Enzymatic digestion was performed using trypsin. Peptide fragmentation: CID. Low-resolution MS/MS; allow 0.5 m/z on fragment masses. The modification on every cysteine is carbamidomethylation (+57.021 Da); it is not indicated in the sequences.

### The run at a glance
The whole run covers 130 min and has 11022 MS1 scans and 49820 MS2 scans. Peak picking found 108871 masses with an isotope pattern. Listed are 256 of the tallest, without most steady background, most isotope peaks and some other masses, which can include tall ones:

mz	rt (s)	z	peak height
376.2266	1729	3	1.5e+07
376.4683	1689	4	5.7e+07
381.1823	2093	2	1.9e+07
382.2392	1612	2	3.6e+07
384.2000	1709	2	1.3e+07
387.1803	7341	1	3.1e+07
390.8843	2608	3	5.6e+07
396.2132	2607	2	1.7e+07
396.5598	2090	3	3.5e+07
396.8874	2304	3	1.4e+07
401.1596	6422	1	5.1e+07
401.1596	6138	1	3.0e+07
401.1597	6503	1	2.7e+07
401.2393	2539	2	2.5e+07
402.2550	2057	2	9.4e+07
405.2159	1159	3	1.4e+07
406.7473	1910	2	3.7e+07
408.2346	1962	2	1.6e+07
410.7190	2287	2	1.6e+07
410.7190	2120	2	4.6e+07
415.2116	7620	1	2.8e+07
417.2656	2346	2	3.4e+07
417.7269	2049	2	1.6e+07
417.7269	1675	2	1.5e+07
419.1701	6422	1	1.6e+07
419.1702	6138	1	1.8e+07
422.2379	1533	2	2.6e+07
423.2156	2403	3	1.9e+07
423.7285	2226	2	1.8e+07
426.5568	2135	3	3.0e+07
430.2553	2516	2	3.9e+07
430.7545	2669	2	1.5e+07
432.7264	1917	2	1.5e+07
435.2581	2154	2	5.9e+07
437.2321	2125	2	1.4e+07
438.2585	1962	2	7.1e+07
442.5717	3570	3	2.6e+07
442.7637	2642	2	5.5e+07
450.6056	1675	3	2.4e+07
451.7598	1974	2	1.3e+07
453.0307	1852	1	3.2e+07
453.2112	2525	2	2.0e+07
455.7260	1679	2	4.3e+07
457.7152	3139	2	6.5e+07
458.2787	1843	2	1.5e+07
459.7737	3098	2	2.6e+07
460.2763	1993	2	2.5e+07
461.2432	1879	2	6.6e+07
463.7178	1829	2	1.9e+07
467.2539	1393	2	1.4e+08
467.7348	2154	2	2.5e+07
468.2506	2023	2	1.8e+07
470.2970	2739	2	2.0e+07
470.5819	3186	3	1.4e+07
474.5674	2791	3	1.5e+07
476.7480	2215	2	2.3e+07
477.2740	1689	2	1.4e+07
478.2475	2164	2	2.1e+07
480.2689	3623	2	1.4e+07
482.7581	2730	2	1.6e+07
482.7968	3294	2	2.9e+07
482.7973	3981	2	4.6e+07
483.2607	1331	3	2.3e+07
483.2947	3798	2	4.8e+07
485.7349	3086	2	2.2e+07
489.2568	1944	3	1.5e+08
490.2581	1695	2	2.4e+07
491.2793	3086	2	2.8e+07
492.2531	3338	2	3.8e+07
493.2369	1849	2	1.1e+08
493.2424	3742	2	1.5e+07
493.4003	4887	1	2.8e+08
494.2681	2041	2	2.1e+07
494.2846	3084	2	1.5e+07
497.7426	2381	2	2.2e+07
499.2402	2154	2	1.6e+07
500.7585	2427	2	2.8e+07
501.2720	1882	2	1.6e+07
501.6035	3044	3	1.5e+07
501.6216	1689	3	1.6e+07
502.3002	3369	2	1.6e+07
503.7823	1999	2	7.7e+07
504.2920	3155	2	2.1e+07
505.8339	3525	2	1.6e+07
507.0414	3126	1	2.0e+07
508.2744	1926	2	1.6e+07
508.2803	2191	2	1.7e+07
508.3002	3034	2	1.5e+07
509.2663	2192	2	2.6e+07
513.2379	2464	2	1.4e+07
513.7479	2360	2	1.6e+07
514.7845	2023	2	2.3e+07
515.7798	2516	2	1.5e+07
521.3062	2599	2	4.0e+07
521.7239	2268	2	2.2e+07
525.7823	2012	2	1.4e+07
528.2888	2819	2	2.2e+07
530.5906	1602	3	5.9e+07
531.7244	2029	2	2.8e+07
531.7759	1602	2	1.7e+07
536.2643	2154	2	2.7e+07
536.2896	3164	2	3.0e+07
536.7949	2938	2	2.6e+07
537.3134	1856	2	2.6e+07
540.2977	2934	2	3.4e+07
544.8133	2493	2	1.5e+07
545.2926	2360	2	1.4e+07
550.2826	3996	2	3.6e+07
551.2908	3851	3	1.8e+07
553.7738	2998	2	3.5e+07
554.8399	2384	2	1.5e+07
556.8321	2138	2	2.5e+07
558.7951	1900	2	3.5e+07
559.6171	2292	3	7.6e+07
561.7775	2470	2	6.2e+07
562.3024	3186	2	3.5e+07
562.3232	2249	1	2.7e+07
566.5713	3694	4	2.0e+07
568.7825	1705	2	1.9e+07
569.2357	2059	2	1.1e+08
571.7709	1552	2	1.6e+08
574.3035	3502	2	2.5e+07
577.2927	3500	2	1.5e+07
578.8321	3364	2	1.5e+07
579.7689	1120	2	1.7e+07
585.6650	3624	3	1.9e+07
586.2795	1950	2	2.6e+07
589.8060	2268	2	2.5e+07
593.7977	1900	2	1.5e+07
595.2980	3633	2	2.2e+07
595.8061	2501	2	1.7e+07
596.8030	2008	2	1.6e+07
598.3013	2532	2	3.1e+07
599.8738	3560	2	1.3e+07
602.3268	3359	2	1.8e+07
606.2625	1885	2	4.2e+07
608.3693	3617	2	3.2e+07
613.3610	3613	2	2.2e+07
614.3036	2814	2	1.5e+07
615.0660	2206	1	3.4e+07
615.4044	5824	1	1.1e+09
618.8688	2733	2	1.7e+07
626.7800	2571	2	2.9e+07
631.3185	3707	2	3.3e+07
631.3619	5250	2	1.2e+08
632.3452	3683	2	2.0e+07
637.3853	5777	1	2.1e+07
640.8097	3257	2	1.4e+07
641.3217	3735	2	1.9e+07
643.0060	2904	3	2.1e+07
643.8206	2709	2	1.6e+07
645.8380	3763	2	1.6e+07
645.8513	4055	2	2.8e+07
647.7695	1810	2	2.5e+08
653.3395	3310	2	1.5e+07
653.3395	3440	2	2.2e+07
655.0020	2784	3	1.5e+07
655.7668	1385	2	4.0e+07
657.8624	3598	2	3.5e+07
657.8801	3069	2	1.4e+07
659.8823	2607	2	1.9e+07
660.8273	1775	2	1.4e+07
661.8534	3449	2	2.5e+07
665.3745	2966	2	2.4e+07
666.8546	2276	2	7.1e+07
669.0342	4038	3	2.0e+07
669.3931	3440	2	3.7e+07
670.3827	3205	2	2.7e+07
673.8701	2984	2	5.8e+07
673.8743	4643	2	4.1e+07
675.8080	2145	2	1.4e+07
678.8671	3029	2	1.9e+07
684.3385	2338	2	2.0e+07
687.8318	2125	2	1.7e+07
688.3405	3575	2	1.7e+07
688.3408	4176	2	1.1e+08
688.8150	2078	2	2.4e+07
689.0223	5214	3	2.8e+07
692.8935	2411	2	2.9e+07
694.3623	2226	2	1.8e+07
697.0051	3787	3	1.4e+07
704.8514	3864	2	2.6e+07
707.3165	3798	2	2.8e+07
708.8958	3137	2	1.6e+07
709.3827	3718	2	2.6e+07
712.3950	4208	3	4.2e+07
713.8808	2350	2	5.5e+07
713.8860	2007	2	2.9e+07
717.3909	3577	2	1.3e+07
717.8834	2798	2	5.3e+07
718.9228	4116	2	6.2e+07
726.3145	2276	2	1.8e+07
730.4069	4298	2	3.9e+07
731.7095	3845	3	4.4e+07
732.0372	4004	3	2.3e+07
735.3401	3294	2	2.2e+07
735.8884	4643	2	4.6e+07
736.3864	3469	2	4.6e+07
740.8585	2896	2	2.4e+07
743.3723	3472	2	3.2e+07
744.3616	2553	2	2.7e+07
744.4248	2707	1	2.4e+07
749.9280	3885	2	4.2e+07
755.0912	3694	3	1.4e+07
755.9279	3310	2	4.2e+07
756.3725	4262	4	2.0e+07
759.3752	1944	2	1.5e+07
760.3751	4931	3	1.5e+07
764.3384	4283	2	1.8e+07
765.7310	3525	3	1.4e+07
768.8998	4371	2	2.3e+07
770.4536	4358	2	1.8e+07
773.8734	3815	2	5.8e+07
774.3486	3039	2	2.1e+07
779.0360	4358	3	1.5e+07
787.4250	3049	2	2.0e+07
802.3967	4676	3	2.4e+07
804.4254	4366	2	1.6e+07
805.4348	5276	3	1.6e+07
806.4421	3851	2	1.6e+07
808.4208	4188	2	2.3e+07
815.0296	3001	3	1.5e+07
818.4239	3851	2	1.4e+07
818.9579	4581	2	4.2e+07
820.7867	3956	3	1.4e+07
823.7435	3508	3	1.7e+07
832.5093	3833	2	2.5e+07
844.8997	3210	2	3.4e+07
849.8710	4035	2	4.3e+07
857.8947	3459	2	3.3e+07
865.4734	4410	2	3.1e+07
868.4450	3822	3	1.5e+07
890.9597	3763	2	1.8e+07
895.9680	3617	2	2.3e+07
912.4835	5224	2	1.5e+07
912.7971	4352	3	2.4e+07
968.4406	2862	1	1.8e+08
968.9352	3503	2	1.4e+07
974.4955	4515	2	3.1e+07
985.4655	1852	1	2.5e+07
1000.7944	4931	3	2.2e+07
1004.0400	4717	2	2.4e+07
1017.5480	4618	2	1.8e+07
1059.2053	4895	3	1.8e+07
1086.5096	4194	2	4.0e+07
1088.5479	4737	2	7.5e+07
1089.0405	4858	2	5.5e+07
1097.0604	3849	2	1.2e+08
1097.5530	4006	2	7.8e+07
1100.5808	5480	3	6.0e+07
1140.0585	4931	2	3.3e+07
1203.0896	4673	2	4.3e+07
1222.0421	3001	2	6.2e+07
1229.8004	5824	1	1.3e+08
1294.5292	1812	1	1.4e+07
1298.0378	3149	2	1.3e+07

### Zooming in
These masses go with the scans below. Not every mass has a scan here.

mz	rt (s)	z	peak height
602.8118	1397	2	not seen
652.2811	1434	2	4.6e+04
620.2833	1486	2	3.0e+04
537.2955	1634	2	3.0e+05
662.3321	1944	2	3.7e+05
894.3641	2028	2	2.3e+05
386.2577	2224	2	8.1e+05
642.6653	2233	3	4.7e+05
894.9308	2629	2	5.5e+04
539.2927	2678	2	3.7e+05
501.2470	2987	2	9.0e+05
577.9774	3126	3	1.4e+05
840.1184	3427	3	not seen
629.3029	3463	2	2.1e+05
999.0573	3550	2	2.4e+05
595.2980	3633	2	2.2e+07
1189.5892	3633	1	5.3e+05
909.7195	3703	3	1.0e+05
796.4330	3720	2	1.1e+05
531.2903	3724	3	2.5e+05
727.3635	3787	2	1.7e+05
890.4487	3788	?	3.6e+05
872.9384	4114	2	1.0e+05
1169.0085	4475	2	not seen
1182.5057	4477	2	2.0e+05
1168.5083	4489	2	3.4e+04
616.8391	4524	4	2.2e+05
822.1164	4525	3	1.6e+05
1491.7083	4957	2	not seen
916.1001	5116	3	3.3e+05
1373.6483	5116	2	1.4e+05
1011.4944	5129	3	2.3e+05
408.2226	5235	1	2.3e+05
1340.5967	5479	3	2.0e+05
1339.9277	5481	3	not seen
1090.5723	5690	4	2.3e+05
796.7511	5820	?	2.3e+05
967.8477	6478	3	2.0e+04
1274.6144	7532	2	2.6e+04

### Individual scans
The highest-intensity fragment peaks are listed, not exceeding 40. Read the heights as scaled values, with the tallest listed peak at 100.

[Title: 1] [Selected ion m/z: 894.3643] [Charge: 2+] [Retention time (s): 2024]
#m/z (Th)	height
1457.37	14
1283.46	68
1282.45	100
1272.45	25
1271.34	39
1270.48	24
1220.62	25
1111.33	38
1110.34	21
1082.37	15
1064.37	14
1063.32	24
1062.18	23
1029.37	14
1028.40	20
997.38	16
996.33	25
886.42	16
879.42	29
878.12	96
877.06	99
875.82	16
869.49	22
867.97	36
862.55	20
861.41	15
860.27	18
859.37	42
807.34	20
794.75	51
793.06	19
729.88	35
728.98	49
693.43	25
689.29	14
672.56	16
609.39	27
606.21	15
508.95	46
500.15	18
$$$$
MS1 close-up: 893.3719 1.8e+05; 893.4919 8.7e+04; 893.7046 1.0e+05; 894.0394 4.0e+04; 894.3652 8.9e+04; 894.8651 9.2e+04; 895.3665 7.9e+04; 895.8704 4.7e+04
Peaks accounted for: 606.21 is y_6 | 693.43 is y_7 | 807.34 is y_8 | 1110.34 is y_11 | 1270.48 is y_12 | 728.98 is y_13++ | 794.75 is y_14++ | 793.06 is b_6 | 500.15 is b_4-H2O
Best hit: EAMWCDSTNSTTEAGK
Conf.: 99%

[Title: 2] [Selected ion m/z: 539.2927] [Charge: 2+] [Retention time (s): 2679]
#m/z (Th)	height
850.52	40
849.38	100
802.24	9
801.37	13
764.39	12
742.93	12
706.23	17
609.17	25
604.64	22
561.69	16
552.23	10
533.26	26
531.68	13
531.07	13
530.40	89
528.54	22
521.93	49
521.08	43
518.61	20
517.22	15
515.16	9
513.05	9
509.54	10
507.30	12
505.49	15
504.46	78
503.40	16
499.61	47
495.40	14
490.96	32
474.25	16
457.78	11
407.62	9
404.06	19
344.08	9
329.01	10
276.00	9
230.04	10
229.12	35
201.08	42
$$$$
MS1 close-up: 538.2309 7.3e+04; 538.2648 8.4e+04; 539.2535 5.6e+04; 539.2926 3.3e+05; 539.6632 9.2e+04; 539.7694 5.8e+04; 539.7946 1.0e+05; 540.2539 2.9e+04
Peaks accounted for: 404.06 is y_4 | 490.96 is y_5 | 849.38 is y_9 | 229.12 is b_2 | 474.25 is b_5 | 201.08 is a_2 | 530.40 is precursor-H2O++ | 850.52 is y_9 M+1
Best hit: DIGSTLSSAVK
Conf.: 90%

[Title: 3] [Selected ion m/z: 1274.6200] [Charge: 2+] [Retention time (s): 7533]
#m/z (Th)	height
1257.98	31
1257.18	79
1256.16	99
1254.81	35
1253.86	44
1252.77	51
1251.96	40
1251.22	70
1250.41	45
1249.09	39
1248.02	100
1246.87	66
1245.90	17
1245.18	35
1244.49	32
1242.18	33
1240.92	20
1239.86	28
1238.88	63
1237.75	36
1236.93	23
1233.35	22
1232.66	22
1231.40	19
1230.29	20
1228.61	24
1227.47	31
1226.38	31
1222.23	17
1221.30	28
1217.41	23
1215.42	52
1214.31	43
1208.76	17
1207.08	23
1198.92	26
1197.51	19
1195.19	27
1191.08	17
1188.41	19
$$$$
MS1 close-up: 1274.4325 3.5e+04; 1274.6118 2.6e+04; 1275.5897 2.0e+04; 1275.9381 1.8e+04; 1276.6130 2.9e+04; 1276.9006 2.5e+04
Peaks accounted for: nothing assigned
Best hit: no confident match

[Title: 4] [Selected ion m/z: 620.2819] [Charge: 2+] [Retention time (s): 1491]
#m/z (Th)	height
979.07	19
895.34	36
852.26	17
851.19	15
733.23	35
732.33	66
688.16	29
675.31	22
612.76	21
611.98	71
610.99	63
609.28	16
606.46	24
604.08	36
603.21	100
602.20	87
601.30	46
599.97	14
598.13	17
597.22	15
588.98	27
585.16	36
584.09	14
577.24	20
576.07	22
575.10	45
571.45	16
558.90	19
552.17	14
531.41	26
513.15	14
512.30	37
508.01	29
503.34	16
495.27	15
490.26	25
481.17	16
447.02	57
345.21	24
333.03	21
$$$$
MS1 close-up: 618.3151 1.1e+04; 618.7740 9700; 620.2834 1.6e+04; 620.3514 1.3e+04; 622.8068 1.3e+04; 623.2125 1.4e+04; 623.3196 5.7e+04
Peaks accounted for: 531.41 is y_4 | 675.31 is y_6 | 732.33 is y_7 | 895.34 is y_8 | 512.30 is y_9++ | 345.21 is b_3 | 508.01 is b_4 | 490.26 is b_4-H2O | 610.99 is precursor-H2O++ | 733.23 is y_7 M+1
Best hit: TDQYGGSLENR
Conf.: 98%

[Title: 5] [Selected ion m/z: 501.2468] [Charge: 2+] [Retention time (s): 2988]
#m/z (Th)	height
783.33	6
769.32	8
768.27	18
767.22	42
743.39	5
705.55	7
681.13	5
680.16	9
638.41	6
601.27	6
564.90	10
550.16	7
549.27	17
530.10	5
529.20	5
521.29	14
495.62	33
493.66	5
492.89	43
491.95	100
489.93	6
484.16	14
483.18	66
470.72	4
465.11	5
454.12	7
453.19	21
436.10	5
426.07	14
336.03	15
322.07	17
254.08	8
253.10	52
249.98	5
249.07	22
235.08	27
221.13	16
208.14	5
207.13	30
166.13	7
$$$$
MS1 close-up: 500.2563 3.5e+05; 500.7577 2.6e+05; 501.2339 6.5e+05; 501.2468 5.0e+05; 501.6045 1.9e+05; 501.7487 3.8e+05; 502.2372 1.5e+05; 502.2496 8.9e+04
Peaks accounted for: 453.19 is y_3 | 767.22 is y_6 | 235.08 is b_2 | 549.27 is b_5 | 207.13 is a_2 | 521.29 is a_5 | 322.07 is b_3 or y_2 | 680.16 is b_6 or y_5 | 491.95 is precursor-H2O++ | 454.12 is y_3 M+1 | 550.16 is b_5 M+1 | 768.27 is y_6 M+1
Best hit: SFSNIMFR
Conf.: 65%
Other contenders: other [35%]

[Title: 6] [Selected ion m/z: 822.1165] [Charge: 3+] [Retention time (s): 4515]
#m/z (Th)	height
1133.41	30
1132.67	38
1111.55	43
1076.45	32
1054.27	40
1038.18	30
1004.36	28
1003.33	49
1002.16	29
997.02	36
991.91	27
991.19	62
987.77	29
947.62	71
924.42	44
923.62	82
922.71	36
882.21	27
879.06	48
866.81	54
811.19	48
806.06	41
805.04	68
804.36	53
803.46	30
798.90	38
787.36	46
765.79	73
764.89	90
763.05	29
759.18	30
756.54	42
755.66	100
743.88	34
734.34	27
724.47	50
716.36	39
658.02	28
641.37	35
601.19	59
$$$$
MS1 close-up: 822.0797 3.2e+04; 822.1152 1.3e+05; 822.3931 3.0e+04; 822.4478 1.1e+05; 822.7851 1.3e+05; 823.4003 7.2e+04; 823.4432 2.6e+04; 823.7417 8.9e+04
Peaks accounted for: 804.36 is y_7 | 1132.67 is y_10 | 879.06 is y_16++ | 947.62 is y_17++ | 991.19 is y_18++ | 1076.45 is y_20++ | 1111.55 is b_21++ | 658.02 is b_13-H2O++
Best hit: SILGLSHGFLLGHLQSLGQDFPK
Conf.: 90%

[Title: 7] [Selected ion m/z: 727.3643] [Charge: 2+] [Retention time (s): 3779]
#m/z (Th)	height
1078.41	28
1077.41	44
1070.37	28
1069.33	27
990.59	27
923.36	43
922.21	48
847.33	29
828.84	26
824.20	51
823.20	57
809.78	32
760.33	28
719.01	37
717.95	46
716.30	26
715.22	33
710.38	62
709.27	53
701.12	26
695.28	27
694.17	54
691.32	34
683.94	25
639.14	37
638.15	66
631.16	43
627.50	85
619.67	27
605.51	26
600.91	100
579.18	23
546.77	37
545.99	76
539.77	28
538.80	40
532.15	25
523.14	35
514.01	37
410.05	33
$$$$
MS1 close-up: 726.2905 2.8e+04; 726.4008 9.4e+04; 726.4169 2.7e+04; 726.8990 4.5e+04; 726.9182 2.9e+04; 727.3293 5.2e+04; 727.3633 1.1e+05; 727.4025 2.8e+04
Peaks accounted for: nothing assigned
Best hit: unidentified

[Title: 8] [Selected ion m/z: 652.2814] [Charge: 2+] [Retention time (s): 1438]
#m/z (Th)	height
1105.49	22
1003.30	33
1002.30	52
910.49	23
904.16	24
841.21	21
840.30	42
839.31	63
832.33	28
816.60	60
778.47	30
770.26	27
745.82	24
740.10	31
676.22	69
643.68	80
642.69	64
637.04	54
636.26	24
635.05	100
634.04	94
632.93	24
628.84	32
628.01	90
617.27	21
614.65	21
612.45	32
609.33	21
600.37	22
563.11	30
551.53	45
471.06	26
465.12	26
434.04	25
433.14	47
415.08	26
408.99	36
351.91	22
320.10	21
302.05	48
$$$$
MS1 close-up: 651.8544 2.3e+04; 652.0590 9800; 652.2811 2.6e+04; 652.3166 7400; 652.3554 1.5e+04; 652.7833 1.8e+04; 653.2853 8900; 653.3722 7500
Peaks accounted for: 433.14 is y_5 | 676.22 is y_7 | 839.31 is y_8 | 1002.30 is y_9 | 302.05 is b_3 | 465.12 is b_4 | 415.08 is y_5-H2O | 643.68 is precursor-H2O++ | 840.30 is y_8 M+1 | 1003.30 is y_9 M+1
Best hit: SDVYYNEGSGGR
Conf.: 90%

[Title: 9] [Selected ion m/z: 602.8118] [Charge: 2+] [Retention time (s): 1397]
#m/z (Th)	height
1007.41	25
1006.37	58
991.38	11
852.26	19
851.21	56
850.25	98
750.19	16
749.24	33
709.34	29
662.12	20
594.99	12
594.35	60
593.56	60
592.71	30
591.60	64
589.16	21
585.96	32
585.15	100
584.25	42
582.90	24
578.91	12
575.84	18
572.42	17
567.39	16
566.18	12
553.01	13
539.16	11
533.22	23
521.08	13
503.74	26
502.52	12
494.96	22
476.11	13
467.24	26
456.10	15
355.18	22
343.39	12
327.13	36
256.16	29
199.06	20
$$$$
Peaks accounted for: 476.11 is y_4 | 533.22 is y_5 | 662.12 is y_6 | 749.24 is y_7 | 850.25 is y_8 | 1006.37 is y_10 | 503.74 is y_10++ | 199.06 is b_2 | 256.16 is b_3 | 355.18 is b_4 | 456.10 is b_5 | 327.13 is a_4 | 593.56 is precursor-H2O++ | 750.19 is y_7 M+1 | 851.21 is y_8 M+1 | 1007.41 is y_10 M+1
Best hit: VVGVTSEGETAR
Conf.: 99%

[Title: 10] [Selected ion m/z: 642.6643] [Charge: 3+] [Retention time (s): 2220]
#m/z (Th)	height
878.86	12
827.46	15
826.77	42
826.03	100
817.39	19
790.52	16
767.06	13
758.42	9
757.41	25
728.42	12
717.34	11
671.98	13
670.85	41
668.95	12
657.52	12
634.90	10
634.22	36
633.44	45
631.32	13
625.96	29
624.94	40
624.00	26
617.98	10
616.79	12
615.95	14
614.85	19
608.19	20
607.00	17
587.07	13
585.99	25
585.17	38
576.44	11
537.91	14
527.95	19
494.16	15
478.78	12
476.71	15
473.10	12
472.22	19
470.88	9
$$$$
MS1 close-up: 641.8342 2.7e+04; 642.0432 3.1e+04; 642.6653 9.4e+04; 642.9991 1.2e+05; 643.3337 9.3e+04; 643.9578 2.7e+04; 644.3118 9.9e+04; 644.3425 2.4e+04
Peaks accounted for: 472.22 is y_4 | 757.41 is y_7 | 790.52 is y_15++ | 826.03 is y_16++ | 470.88 is b_9++ | 527.95 is b_10++ | 585.17 is b_11++ | 758.42 is y_7 M+1
Best hit: FKAEQAHGANN[Deamidated]GLDIALR
Conf.: 80%
Other contenders: FKAEQAHGAN[Deamidated]NGLDIALR [5%]; other [15%]
The peaks do not settle the modification site.

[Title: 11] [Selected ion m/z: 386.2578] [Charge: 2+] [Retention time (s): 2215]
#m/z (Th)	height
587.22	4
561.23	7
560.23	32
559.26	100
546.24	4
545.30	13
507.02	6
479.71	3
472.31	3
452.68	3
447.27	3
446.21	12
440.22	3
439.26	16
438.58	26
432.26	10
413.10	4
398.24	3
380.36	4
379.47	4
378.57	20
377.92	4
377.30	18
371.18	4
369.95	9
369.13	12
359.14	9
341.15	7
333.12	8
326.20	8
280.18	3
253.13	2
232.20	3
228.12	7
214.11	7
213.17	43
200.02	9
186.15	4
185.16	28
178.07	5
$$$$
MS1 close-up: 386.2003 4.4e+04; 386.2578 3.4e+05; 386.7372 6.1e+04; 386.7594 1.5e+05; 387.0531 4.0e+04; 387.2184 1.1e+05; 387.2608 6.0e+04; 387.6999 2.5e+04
Peaks accounted for: 232.20 is y_2 | 333.12 is y_3 | 446.21 is y_4 | 559.26 is y_5 | 213.17 is b_2 | 326.20 is b_3 | 439.26 is b_4 | 185.16 is a_2 | 377.30 is precursor-H2O++ | 440.22 is b_4 M+1 | 447.27 is y_4 M+1 | 560.23 is y_5 M+1
Best hit: IVLLTGR
Conf.: 60%
Other contenders: other [40%]

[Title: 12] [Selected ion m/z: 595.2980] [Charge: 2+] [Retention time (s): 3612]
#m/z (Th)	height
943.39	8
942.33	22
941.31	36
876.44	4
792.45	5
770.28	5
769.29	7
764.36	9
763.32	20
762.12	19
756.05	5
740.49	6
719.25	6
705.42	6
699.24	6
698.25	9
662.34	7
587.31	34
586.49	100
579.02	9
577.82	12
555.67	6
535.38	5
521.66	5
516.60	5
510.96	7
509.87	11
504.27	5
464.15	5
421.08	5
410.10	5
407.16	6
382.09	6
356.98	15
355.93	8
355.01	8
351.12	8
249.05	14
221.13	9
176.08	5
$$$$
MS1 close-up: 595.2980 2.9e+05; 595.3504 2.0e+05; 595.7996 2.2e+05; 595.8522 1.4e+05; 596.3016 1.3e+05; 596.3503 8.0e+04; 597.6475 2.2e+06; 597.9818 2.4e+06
Peaks accounted for: 351.12 is y_3 | 464.15 is y_4 | 698.25 is y_6 | 769.29 is y_7 | 941.31 is y_9 | 521.66 is y_10++ | 249.05 is b_2 | 421.08 is b_4 | 221.13 is a_2 | 586.49 is precursor-H2O++ | 942.33 is y_9 M+1
Best hit: FTGDASFLFGK
Conf.: 99%

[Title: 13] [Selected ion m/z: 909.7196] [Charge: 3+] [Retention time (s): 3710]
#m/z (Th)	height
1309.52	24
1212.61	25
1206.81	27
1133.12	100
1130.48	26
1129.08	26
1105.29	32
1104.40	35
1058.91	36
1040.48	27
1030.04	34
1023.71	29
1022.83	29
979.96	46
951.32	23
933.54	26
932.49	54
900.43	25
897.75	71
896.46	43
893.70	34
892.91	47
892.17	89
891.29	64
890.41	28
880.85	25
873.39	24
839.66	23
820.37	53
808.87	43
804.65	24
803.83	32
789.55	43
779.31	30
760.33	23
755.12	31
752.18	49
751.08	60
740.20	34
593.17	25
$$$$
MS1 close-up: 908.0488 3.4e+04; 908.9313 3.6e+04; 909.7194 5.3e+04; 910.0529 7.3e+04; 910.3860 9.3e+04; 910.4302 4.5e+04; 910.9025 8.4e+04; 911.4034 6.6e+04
Peaks accounted for: nothing assigned
Best hit: no peptide assigned

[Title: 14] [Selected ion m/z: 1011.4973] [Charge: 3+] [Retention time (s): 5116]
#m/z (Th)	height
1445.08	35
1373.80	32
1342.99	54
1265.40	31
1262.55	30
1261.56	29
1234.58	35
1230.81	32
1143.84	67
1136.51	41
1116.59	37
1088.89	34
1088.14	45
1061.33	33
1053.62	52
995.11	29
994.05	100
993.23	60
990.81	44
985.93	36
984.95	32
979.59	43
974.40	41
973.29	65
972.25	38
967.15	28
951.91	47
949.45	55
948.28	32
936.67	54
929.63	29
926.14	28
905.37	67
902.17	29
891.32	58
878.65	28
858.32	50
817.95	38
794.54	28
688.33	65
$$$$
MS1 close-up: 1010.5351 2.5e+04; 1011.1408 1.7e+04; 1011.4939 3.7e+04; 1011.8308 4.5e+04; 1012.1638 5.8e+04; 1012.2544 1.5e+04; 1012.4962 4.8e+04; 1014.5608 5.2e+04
Peaks accounted for: 688.33 is y_6 | 858.32 is y_8 | 973.29 is y_9 | 1136.51 is y_10 | 902.17 is y_15++ | 817.95 is b_15++ | 891.32 is b_16++ | 949.45 is b_17++ | 1088.14 is b_19++ | 1116.59 is b_20++ | 1230.81 is b_22++ | 974.40 is y_9 M+1
Best hit: GFDPFGLAKPAEYLQFDYDGLDQNLAK
Conf.: 90%

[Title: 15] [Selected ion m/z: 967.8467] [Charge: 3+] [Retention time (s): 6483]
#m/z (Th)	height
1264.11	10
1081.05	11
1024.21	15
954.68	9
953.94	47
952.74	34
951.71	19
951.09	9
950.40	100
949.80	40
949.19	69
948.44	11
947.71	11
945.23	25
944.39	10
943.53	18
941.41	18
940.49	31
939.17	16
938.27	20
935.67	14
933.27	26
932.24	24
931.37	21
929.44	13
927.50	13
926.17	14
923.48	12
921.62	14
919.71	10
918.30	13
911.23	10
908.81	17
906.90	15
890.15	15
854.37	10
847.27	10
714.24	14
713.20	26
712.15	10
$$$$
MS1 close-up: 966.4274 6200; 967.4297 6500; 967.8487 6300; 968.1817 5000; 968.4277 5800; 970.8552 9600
Peaks accounted for: 1024.21 is y_9 | 713.20 is b_6 | 938.27 is b_8 | 714.24 is b_6 M+1
Best hit: IMAKRLQPWLPEIVSDTQSAFVSER
Conf.: 40%
Other contenders: FETLSYLPELSETSLLAEVQYLLNK at M+1 [5%]; other [55%]
Another sequence also explains some of the peaks.

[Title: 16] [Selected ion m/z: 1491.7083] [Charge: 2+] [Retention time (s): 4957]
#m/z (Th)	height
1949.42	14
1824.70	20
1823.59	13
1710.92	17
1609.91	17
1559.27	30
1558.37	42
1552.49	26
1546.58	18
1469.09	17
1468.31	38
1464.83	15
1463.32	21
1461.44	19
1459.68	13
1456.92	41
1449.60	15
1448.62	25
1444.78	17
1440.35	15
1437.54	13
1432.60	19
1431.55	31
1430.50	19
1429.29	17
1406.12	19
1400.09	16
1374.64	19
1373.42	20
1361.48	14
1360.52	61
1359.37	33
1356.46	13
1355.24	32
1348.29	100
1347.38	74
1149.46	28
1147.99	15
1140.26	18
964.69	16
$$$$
Peaks accounted for: 1149.46 is y_10 | 1359.37 is y_12 | 1430.50 is y_13 | 1823.59 is y_16 | 1348.29 is y_23++ | 1140.26 is b_11-H2O
Best hit: TAGGPFYITSYDYDAPIDEYGLLSQPK at M+1
Conf.: 50%
Other contenders: other [50%]

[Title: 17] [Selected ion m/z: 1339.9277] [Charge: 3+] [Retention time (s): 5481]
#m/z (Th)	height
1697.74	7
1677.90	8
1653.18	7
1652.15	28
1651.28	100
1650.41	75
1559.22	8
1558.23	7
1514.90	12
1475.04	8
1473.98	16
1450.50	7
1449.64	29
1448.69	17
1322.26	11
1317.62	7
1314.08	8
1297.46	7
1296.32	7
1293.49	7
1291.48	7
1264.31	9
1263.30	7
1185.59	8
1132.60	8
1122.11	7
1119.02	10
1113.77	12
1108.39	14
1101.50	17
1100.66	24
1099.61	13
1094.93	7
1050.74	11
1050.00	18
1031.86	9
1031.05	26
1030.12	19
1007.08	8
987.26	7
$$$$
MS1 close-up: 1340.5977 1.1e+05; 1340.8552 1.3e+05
Peaks accounted for: 987.26 is y_8 | 1100.66 is y_9 | 1697.74 is y_14 | 1050.00 is y_18++ | 1099.61 is y_19++ | 1448.69 is y_25++ | 1296.32 is b_24++ | 1101.50 is y_9 M+1
Best hit: VLADEVLYSMPMYGSYVSGPCDGVYYLYNYDEAGR at M+1
Conf.: 60%
Other contenders: other [40%]

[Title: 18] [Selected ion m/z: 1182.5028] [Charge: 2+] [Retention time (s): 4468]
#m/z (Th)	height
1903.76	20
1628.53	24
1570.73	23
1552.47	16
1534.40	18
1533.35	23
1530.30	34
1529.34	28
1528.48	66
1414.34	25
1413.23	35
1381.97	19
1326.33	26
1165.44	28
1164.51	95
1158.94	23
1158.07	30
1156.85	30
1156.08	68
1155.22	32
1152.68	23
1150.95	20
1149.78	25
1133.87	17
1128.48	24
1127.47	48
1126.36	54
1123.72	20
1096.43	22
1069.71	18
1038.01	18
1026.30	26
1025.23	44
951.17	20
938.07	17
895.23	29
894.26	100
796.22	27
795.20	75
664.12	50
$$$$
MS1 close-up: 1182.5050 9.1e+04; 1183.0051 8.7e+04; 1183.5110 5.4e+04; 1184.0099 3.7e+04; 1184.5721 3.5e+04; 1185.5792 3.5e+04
Peaks accounted for: 664.12 is y_6 | 795.20 is y_7 | 894.26 is y_8 | 1528.48 is y_14 | 951.17 is b_9 | 796.22 is y_7 M+1 | 895.23 is y_8 M+1 | 1529.34 is y_14 M+1
Best hit: CSDVSSTVDASLTM[Oxidation]VMGDDMVK
Conf.: 60%
Other contenders: other [40%]

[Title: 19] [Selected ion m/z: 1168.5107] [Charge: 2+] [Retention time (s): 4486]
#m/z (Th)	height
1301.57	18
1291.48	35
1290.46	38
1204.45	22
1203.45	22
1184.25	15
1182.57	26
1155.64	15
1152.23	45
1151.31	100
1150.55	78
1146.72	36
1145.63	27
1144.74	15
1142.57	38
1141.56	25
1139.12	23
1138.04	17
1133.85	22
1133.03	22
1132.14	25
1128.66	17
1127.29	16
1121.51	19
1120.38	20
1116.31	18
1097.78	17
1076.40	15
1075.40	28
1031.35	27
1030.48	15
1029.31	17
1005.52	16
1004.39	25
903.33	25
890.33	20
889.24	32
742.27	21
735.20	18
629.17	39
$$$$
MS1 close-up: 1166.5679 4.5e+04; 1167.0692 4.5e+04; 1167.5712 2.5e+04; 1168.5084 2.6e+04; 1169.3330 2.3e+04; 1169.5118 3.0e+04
Peaks accounted for: 629.17 is y_4 | 742.27 is y_5 | 889.24 is y_6 | 1004.39 is y_7 | 1075.40 is y_8 | 1203.45 is y_10 | 1290.46 is y_11 | 1029.31 is b_8-NH3 | 1116.31 is b_9-NH3 | 890.33 is y_6 M+1 | 1005.52 is y_7 M+1 | 1076.40 is y_8 M+1 | 1291.48 is y_11 M+1
Best hit: FQFECGNYSGAADFLYQYR
Conf.: 99%

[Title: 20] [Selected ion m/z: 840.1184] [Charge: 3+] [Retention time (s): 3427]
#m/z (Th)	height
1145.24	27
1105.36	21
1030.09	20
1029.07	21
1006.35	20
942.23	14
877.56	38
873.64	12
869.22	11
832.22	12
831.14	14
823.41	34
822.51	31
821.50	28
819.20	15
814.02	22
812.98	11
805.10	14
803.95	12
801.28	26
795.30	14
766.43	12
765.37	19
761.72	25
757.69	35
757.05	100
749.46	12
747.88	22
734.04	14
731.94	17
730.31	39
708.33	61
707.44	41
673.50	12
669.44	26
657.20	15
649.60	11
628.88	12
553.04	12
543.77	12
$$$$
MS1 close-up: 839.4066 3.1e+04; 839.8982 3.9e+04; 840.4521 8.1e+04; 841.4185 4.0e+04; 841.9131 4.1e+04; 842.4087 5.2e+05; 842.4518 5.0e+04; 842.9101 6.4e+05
Peaks accounted for: 1006.35 is y_9 | 1105.36 is y_10 | 708.33 is y_13++ | 877.56 is y_16++ | 765.37 is b_7 | 707.44 is b_13++ | 757.05 is b_14++ | 1029.07 is b_19++
Best hit: GHKIETVPELPLVVSDNVESVEK
Conf.: 90%

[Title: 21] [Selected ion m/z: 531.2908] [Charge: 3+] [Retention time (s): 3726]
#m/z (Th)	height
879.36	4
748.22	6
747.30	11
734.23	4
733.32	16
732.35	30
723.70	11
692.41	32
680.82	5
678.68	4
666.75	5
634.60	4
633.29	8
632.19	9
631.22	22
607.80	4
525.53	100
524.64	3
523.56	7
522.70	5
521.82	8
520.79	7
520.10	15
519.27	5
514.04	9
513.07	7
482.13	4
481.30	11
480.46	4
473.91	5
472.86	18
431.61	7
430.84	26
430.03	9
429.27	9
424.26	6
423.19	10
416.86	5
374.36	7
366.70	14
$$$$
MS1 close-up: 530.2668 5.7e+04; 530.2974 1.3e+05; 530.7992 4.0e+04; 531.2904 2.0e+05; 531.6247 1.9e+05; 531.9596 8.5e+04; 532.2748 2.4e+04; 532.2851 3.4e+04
Peaks accounted for: 631.22 is y_5 | 366.70 is y_6++ | 423.19 is y_7++ | 480.46 is y_8++ | 520.10 is b_4 | 747.30 is b_6 | 374.36 is b_6++ | 430.84 is b_7++ | 481.30 is b_8++ | 666.75 is b_11++ | 732.35 is y_6 or y_12++ | 525.53 is precursor-H2O+++ | 632.19 is y_5 M+1 | 748.22 is b_6 M+1
Best hit: KFEDLNLTEELLK
Conf.: 99%

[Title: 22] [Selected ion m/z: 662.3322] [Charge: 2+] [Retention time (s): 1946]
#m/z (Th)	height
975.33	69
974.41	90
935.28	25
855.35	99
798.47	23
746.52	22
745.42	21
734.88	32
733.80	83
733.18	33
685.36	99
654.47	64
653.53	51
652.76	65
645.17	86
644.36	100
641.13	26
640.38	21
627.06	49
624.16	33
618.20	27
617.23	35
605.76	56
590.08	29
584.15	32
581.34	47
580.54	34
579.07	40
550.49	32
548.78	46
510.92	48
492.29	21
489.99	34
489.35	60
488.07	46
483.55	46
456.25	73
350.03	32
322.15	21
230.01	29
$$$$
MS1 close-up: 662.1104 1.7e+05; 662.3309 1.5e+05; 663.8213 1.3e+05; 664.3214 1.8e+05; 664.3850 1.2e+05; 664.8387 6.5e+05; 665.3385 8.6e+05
Peaks accounted for: 488.07 is y_4 | 617.23 is y_5 | 745.42 is y_6 | 974.41 is y_8 | 350.03 is b_2 | 579.07 is b_4 | 935.28 is b_7 | 322.15 is a_2 | 975.33 is y_8 M+1
Best hit: YWNDKEVLEK
Conf.: 99%

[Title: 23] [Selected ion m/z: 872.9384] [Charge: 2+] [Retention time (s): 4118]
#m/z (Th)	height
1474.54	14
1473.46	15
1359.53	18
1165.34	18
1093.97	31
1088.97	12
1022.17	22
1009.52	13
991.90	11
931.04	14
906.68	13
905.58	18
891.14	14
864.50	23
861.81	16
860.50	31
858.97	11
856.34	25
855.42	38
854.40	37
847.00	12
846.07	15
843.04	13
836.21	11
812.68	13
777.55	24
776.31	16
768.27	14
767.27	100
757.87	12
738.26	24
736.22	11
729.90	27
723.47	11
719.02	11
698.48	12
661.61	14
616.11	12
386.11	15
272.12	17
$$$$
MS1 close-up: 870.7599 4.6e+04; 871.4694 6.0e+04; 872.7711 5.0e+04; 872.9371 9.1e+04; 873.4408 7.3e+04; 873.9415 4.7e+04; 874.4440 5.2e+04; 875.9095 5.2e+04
Peaks accounted for: 272.12 is y_2 | 386.11 is y_3 | 776.31 is y_6 | 891.14 is y_7 | 1022.17 is y_8 | 767.27 is y_14++ | 723.47 is b_8 | 854.40 is b_9 | 1359.53 is b_13 | 1473.46 is b_14 | 1474.54 is b_14 M+1
Best hit: VLPALASAMDDFQNPR
Conf.: 99%

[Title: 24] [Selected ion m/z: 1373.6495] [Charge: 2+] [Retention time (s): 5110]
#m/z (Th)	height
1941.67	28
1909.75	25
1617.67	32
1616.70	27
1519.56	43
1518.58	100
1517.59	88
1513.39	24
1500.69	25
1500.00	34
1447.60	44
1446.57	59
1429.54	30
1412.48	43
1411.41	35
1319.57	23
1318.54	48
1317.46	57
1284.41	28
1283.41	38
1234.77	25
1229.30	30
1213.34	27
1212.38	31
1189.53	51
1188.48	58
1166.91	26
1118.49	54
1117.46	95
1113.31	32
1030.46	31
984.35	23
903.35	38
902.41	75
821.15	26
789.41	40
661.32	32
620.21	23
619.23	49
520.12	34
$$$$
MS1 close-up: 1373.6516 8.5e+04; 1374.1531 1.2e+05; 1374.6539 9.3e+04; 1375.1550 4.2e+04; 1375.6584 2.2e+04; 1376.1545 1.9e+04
Peaks accounted for: 661.32 is y_7 | 789.41 is y_8 | 902.41 is y_9 | 1030.46 is y_10 | 1117.46 is y_11 | 1188.48 is y_12 | 1317.46 is y_13 | 1446.57 is y_14 | 1517.59 is y_15 | 1616.70 is y_16 | 1229.30 is b_11 | 1429.54 is b_13 | 1500.69 is y_15-NH3 | 520.12 is b_5-NH3 | 619.23 is b_6-NH3 | 821.15 is b_8-NH3 | 984.35 is b_9-NH3 | 1113.31 is b_10-NH3 | 1212.38 is b_11-NH3 | 1283.41 is b_12-NH3 | 1412.48 is b_13-NH3 | 620.21 is b_6-NH3 M+1 | 903.35 is y_9 M+1 | 1118.49 is y_11 M+1 | 1189.53 is y_12 M+1 | 1213.34 is b_11-NH3 M+1 | 1284.41 is b_12-NH3 M+1 | 1318.54 is y_13 M+1 | 1447.60 is y_14 M+1 | 1518.58 is y_15 M+1 | 1617.67 is y_16 M+1
Best hit: QFGGFVSDYEVAEEASQLQADLAGSK
Conf.: 90%

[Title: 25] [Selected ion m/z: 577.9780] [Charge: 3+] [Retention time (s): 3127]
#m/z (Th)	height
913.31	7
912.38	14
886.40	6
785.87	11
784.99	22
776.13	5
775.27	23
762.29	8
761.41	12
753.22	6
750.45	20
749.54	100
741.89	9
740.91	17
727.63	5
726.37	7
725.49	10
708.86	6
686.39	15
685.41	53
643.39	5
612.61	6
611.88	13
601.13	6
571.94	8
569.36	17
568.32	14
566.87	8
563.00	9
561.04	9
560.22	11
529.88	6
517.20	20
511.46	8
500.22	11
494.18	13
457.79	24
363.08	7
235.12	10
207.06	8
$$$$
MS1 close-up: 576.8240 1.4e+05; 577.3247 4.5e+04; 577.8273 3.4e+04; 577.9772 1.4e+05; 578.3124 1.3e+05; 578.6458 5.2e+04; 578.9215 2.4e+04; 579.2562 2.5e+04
Peaks accounted for: 511.46 is y_4 | 753.22 is y_6 | 568.32 is y_10++ | 685.41 is y_12++ | 749.54 is y_13++ | 500.22 is y_13+++ | 235.12 is b_2 | 363.08 is b_3 | 727.63 is b_13-H2O++ | 207.06 is a_2 | 569.36 is a_5 | 494.18 is y_4-NH3 or y_13-H2O+++ | 571.94 is precursor-H2O+++
Best hit: YAQFSLAVVNQIHNK
Conf.: 99%

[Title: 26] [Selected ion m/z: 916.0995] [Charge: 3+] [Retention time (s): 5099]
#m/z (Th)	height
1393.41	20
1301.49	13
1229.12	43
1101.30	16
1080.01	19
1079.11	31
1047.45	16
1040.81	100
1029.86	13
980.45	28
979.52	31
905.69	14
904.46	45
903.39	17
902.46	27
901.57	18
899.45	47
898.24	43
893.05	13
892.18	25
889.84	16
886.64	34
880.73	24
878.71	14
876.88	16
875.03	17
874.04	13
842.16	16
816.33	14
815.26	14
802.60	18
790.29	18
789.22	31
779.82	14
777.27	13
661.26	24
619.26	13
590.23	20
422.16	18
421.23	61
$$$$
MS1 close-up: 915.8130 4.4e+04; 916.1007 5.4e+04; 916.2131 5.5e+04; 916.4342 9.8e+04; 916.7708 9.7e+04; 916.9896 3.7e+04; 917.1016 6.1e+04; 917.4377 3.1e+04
Same neutral mass as scan 24, in a different charge state and at about the same time. The peaks in common include that scan's y_7, y_8 and y_9.
Peaks accounted for: 590.23 is y_6 | 661.26 is y_7 | 789.22 is y_8 | 902.46 is y_9 | 779.82 is b_14++ | 815.26 is b_15++ | 979.52 is b_18++ | 1079.11 is b_20++ | 619.26 is b_6-NH3 | 1047.45 is y_20-NH3++ or y_20-H2O++ | 790.29 is y_8 M+1 | 903.39 is y_9 M+1
Best hit: QFGGFVSDYEVAEEASQLQADLAGSK
Conf.: 60%
Other contenders: other [40%]

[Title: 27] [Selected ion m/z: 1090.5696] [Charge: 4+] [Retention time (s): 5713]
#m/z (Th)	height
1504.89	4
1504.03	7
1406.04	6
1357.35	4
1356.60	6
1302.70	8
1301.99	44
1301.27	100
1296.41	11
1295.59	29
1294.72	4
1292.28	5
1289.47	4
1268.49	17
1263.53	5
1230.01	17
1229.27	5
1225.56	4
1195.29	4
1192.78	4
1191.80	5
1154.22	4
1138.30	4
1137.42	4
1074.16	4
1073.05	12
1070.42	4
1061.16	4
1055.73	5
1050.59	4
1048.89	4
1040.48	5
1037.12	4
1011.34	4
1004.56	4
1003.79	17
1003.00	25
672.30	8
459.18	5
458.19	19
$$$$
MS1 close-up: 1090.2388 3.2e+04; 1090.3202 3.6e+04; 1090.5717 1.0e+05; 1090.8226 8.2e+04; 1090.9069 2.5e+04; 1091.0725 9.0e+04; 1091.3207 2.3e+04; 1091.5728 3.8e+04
Peaks accounted for: nothing assigned
Best hit: none found

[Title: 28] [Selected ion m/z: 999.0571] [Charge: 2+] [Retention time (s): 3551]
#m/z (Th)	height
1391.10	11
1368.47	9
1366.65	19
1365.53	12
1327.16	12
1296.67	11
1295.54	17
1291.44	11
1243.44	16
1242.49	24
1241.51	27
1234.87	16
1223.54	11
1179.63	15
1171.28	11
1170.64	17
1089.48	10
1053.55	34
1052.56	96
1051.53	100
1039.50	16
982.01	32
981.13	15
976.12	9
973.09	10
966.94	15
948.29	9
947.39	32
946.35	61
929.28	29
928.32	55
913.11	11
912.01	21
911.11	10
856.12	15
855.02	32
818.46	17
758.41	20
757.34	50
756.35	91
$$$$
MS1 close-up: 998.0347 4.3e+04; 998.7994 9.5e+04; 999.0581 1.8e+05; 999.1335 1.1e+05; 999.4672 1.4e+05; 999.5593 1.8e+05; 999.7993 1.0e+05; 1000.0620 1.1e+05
Peaks accounted for: 756.35 is y_7 | 1051.53 is y_10 | 1179.63 is y_12 | 1365.53 is y_14 | 946.35 is b_10 | 1241.51 is b_13 | 928.32 is b_10-H2O | 1223.54 is b_13-H2O | 757.34 is y_7 M+1 | 929.28 is b_10-H2O M+1 | 947.39 is b_10 M+1 | 1242.49 is b_13 M+1
Best hit: FVQGTVADGAPVVPISAQLK
Conf.: 60%
Other contenders: other [40%]

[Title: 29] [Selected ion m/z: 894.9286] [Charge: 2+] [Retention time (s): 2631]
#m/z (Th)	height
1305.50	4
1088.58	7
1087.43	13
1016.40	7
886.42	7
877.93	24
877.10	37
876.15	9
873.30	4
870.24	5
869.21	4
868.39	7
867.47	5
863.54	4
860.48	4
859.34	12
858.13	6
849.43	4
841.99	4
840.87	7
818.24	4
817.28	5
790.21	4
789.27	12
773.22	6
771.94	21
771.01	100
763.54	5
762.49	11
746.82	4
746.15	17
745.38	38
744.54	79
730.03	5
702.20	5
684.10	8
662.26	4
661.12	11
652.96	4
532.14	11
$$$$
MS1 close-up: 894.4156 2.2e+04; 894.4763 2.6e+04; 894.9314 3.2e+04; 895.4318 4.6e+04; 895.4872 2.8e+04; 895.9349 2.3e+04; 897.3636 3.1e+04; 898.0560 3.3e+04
Peaks accounted for: 532.14 is y_5 | 661.12 is y_6 | 789.27 is y_7 | 1016.40 is y_9 | 1087.43 is y_10 | 771.01 is y_14++ | 702.20 is b_6 | 773.22 is b_7 | 870.24 is b_8-NH3 | 859.34 is a_8 | 662.26 is y_6 M+1 | 790.21 is y_7 M+1 | 1088.58 is y_10 M+1
Best hit: FTPQEVANLQEGGNER
Conf.: 90%

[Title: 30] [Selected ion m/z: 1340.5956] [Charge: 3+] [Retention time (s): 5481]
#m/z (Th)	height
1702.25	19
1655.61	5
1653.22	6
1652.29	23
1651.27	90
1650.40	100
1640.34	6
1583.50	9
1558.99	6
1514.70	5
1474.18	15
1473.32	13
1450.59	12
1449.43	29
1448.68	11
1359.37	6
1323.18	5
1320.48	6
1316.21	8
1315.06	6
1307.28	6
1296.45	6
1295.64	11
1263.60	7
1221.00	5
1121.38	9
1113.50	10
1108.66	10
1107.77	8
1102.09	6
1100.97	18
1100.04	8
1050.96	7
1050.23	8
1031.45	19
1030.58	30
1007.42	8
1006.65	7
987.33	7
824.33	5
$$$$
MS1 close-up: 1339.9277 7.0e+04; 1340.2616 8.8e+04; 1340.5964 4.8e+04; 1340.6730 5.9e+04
Peaks accounted for: 824.33 is y_7 | 987.33 is y_8 | 1263.60 is y_10 | 1006.65 is y_17++ | 1050.23 is y_18++ | 1448.68 is y_25++ | 1121.38 is b_10
Best hit: VLADEVLYSMPMYGSYVSGPCDGVYYLYNYDEAGR at M+3
Conf.: 60%
Other contenders: other [40%]

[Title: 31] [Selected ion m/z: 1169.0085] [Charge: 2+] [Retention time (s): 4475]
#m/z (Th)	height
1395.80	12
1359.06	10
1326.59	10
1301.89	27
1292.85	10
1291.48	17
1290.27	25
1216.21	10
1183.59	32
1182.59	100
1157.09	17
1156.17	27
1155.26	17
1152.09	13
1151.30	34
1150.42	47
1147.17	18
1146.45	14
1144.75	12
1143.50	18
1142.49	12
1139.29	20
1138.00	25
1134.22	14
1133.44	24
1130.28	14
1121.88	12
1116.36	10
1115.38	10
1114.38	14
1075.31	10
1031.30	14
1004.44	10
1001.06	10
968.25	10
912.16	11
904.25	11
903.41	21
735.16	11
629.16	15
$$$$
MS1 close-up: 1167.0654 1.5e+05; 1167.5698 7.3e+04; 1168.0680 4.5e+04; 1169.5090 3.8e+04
Peaks accounted for: 629.16 is y_4 | 1004.44 is y_7 | 1075.31 is y_8 | 1146.45 is y_9 | 1290.27 is y_11 | 1133.44 is b_9
Best hit: FQFECGNYSGAADFLYQYR at M+1
Conf.: 90%

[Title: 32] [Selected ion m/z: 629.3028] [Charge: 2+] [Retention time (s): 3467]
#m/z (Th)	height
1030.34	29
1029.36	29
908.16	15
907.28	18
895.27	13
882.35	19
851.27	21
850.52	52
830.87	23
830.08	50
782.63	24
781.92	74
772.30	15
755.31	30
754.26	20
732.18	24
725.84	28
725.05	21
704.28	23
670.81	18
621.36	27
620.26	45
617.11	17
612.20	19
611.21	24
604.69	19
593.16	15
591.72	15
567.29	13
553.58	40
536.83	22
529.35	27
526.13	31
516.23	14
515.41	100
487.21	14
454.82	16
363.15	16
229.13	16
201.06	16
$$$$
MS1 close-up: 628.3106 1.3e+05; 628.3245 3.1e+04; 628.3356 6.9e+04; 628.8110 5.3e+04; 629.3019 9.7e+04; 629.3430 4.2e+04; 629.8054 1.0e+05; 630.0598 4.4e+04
Peaks accounted for: 363.15 is y_3 | 526.13 is y_4 | 754.26 is y_6 | 882.35 is y_7 | 1029.36 is y_8 | 515.41 is y_8++ | 229.13 is b_2 | 732.18 is b_6 | 895.27 is b_7 | 487.21 is b_4-NH3 | 201.06 is a_2 | 704.28 is a_6 | 620.26 is precursor-H2O++
Best hit: DIFQEVYESK
Conf.: 98%

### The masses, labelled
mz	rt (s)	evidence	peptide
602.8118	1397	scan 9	VVGVTSEGETAR
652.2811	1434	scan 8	SDVYYNEGSGGR
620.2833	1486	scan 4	TDQYGGSLENR
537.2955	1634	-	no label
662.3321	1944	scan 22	YWNDKEVLEK
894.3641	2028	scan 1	EAMWCDSTNSTTEAGK
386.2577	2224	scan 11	IVLLTGR (uncertain)
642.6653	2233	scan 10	FKAEQAHGANN[Deamidated]GLDIALR (site uncertain)
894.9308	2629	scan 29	FTPQEVANLQEGGNER
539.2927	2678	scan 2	DIGSTLSSAVK
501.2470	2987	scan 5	SFSNIMFR (uncertain)
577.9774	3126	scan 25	YAQFSLAVVNQIHNK
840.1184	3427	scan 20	GHKIETVPELPLVVSDNVESVEK
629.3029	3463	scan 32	DIFQEVYESK
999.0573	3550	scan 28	FVQGTVADGAPVVPISAQLK (uncertain)
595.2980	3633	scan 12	FTGDASFLFGK
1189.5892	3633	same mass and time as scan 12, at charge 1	FTGDASFLFGK
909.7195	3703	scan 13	no label
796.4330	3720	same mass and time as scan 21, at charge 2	KFEDLNLTEELLK
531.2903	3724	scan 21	KFEDLNLTEELLK
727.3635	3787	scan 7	no label
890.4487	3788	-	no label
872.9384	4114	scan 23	VLPALASAMDDFQNPR
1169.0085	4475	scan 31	FQFECGNYSGAADFLYQYR at M+1
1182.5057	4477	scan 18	CSDVSSTVDASLTM[Oxidation]VMGDDMVK (uncertain)
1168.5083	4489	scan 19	FQFECGNYSGAADFLYQYR
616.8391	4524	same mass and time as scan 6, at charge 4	SILGLSHGFLLGHLQSLGQDFPK
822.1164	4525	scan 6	SILGLSHGFLLGHLQSLGQDFPK
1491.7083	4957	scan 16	TAGGPFYITSYDYDAPIDEYGLLSQPK at M+1 (only a guess)
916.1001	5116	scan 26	QFGGFVSDYEVAEEASQLQADLAGSK (uncertain)
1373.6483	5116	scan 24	QFGGFVSDYEVAEEASQLQADLAGSK
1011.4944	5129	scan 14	GFDPFGLAKPAEYLQFDYDGLDQNLAK
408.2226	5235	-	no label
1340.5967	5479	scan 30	VLADEVLYSMPMYGSYVSGPCDGVYYLYNYDEAGR at M+3 (uncertain)
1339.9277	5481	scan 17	VLADEVLYSMPMYGSYVSGPCDGVYYLYNYDEAGR at M+1 (uncertain)
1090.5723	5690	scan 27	no label
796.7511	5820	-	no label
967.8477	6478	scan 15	IMAKRLQPWLPEIVSDTQSAFVSER (only a guess)
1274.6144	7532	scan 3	no label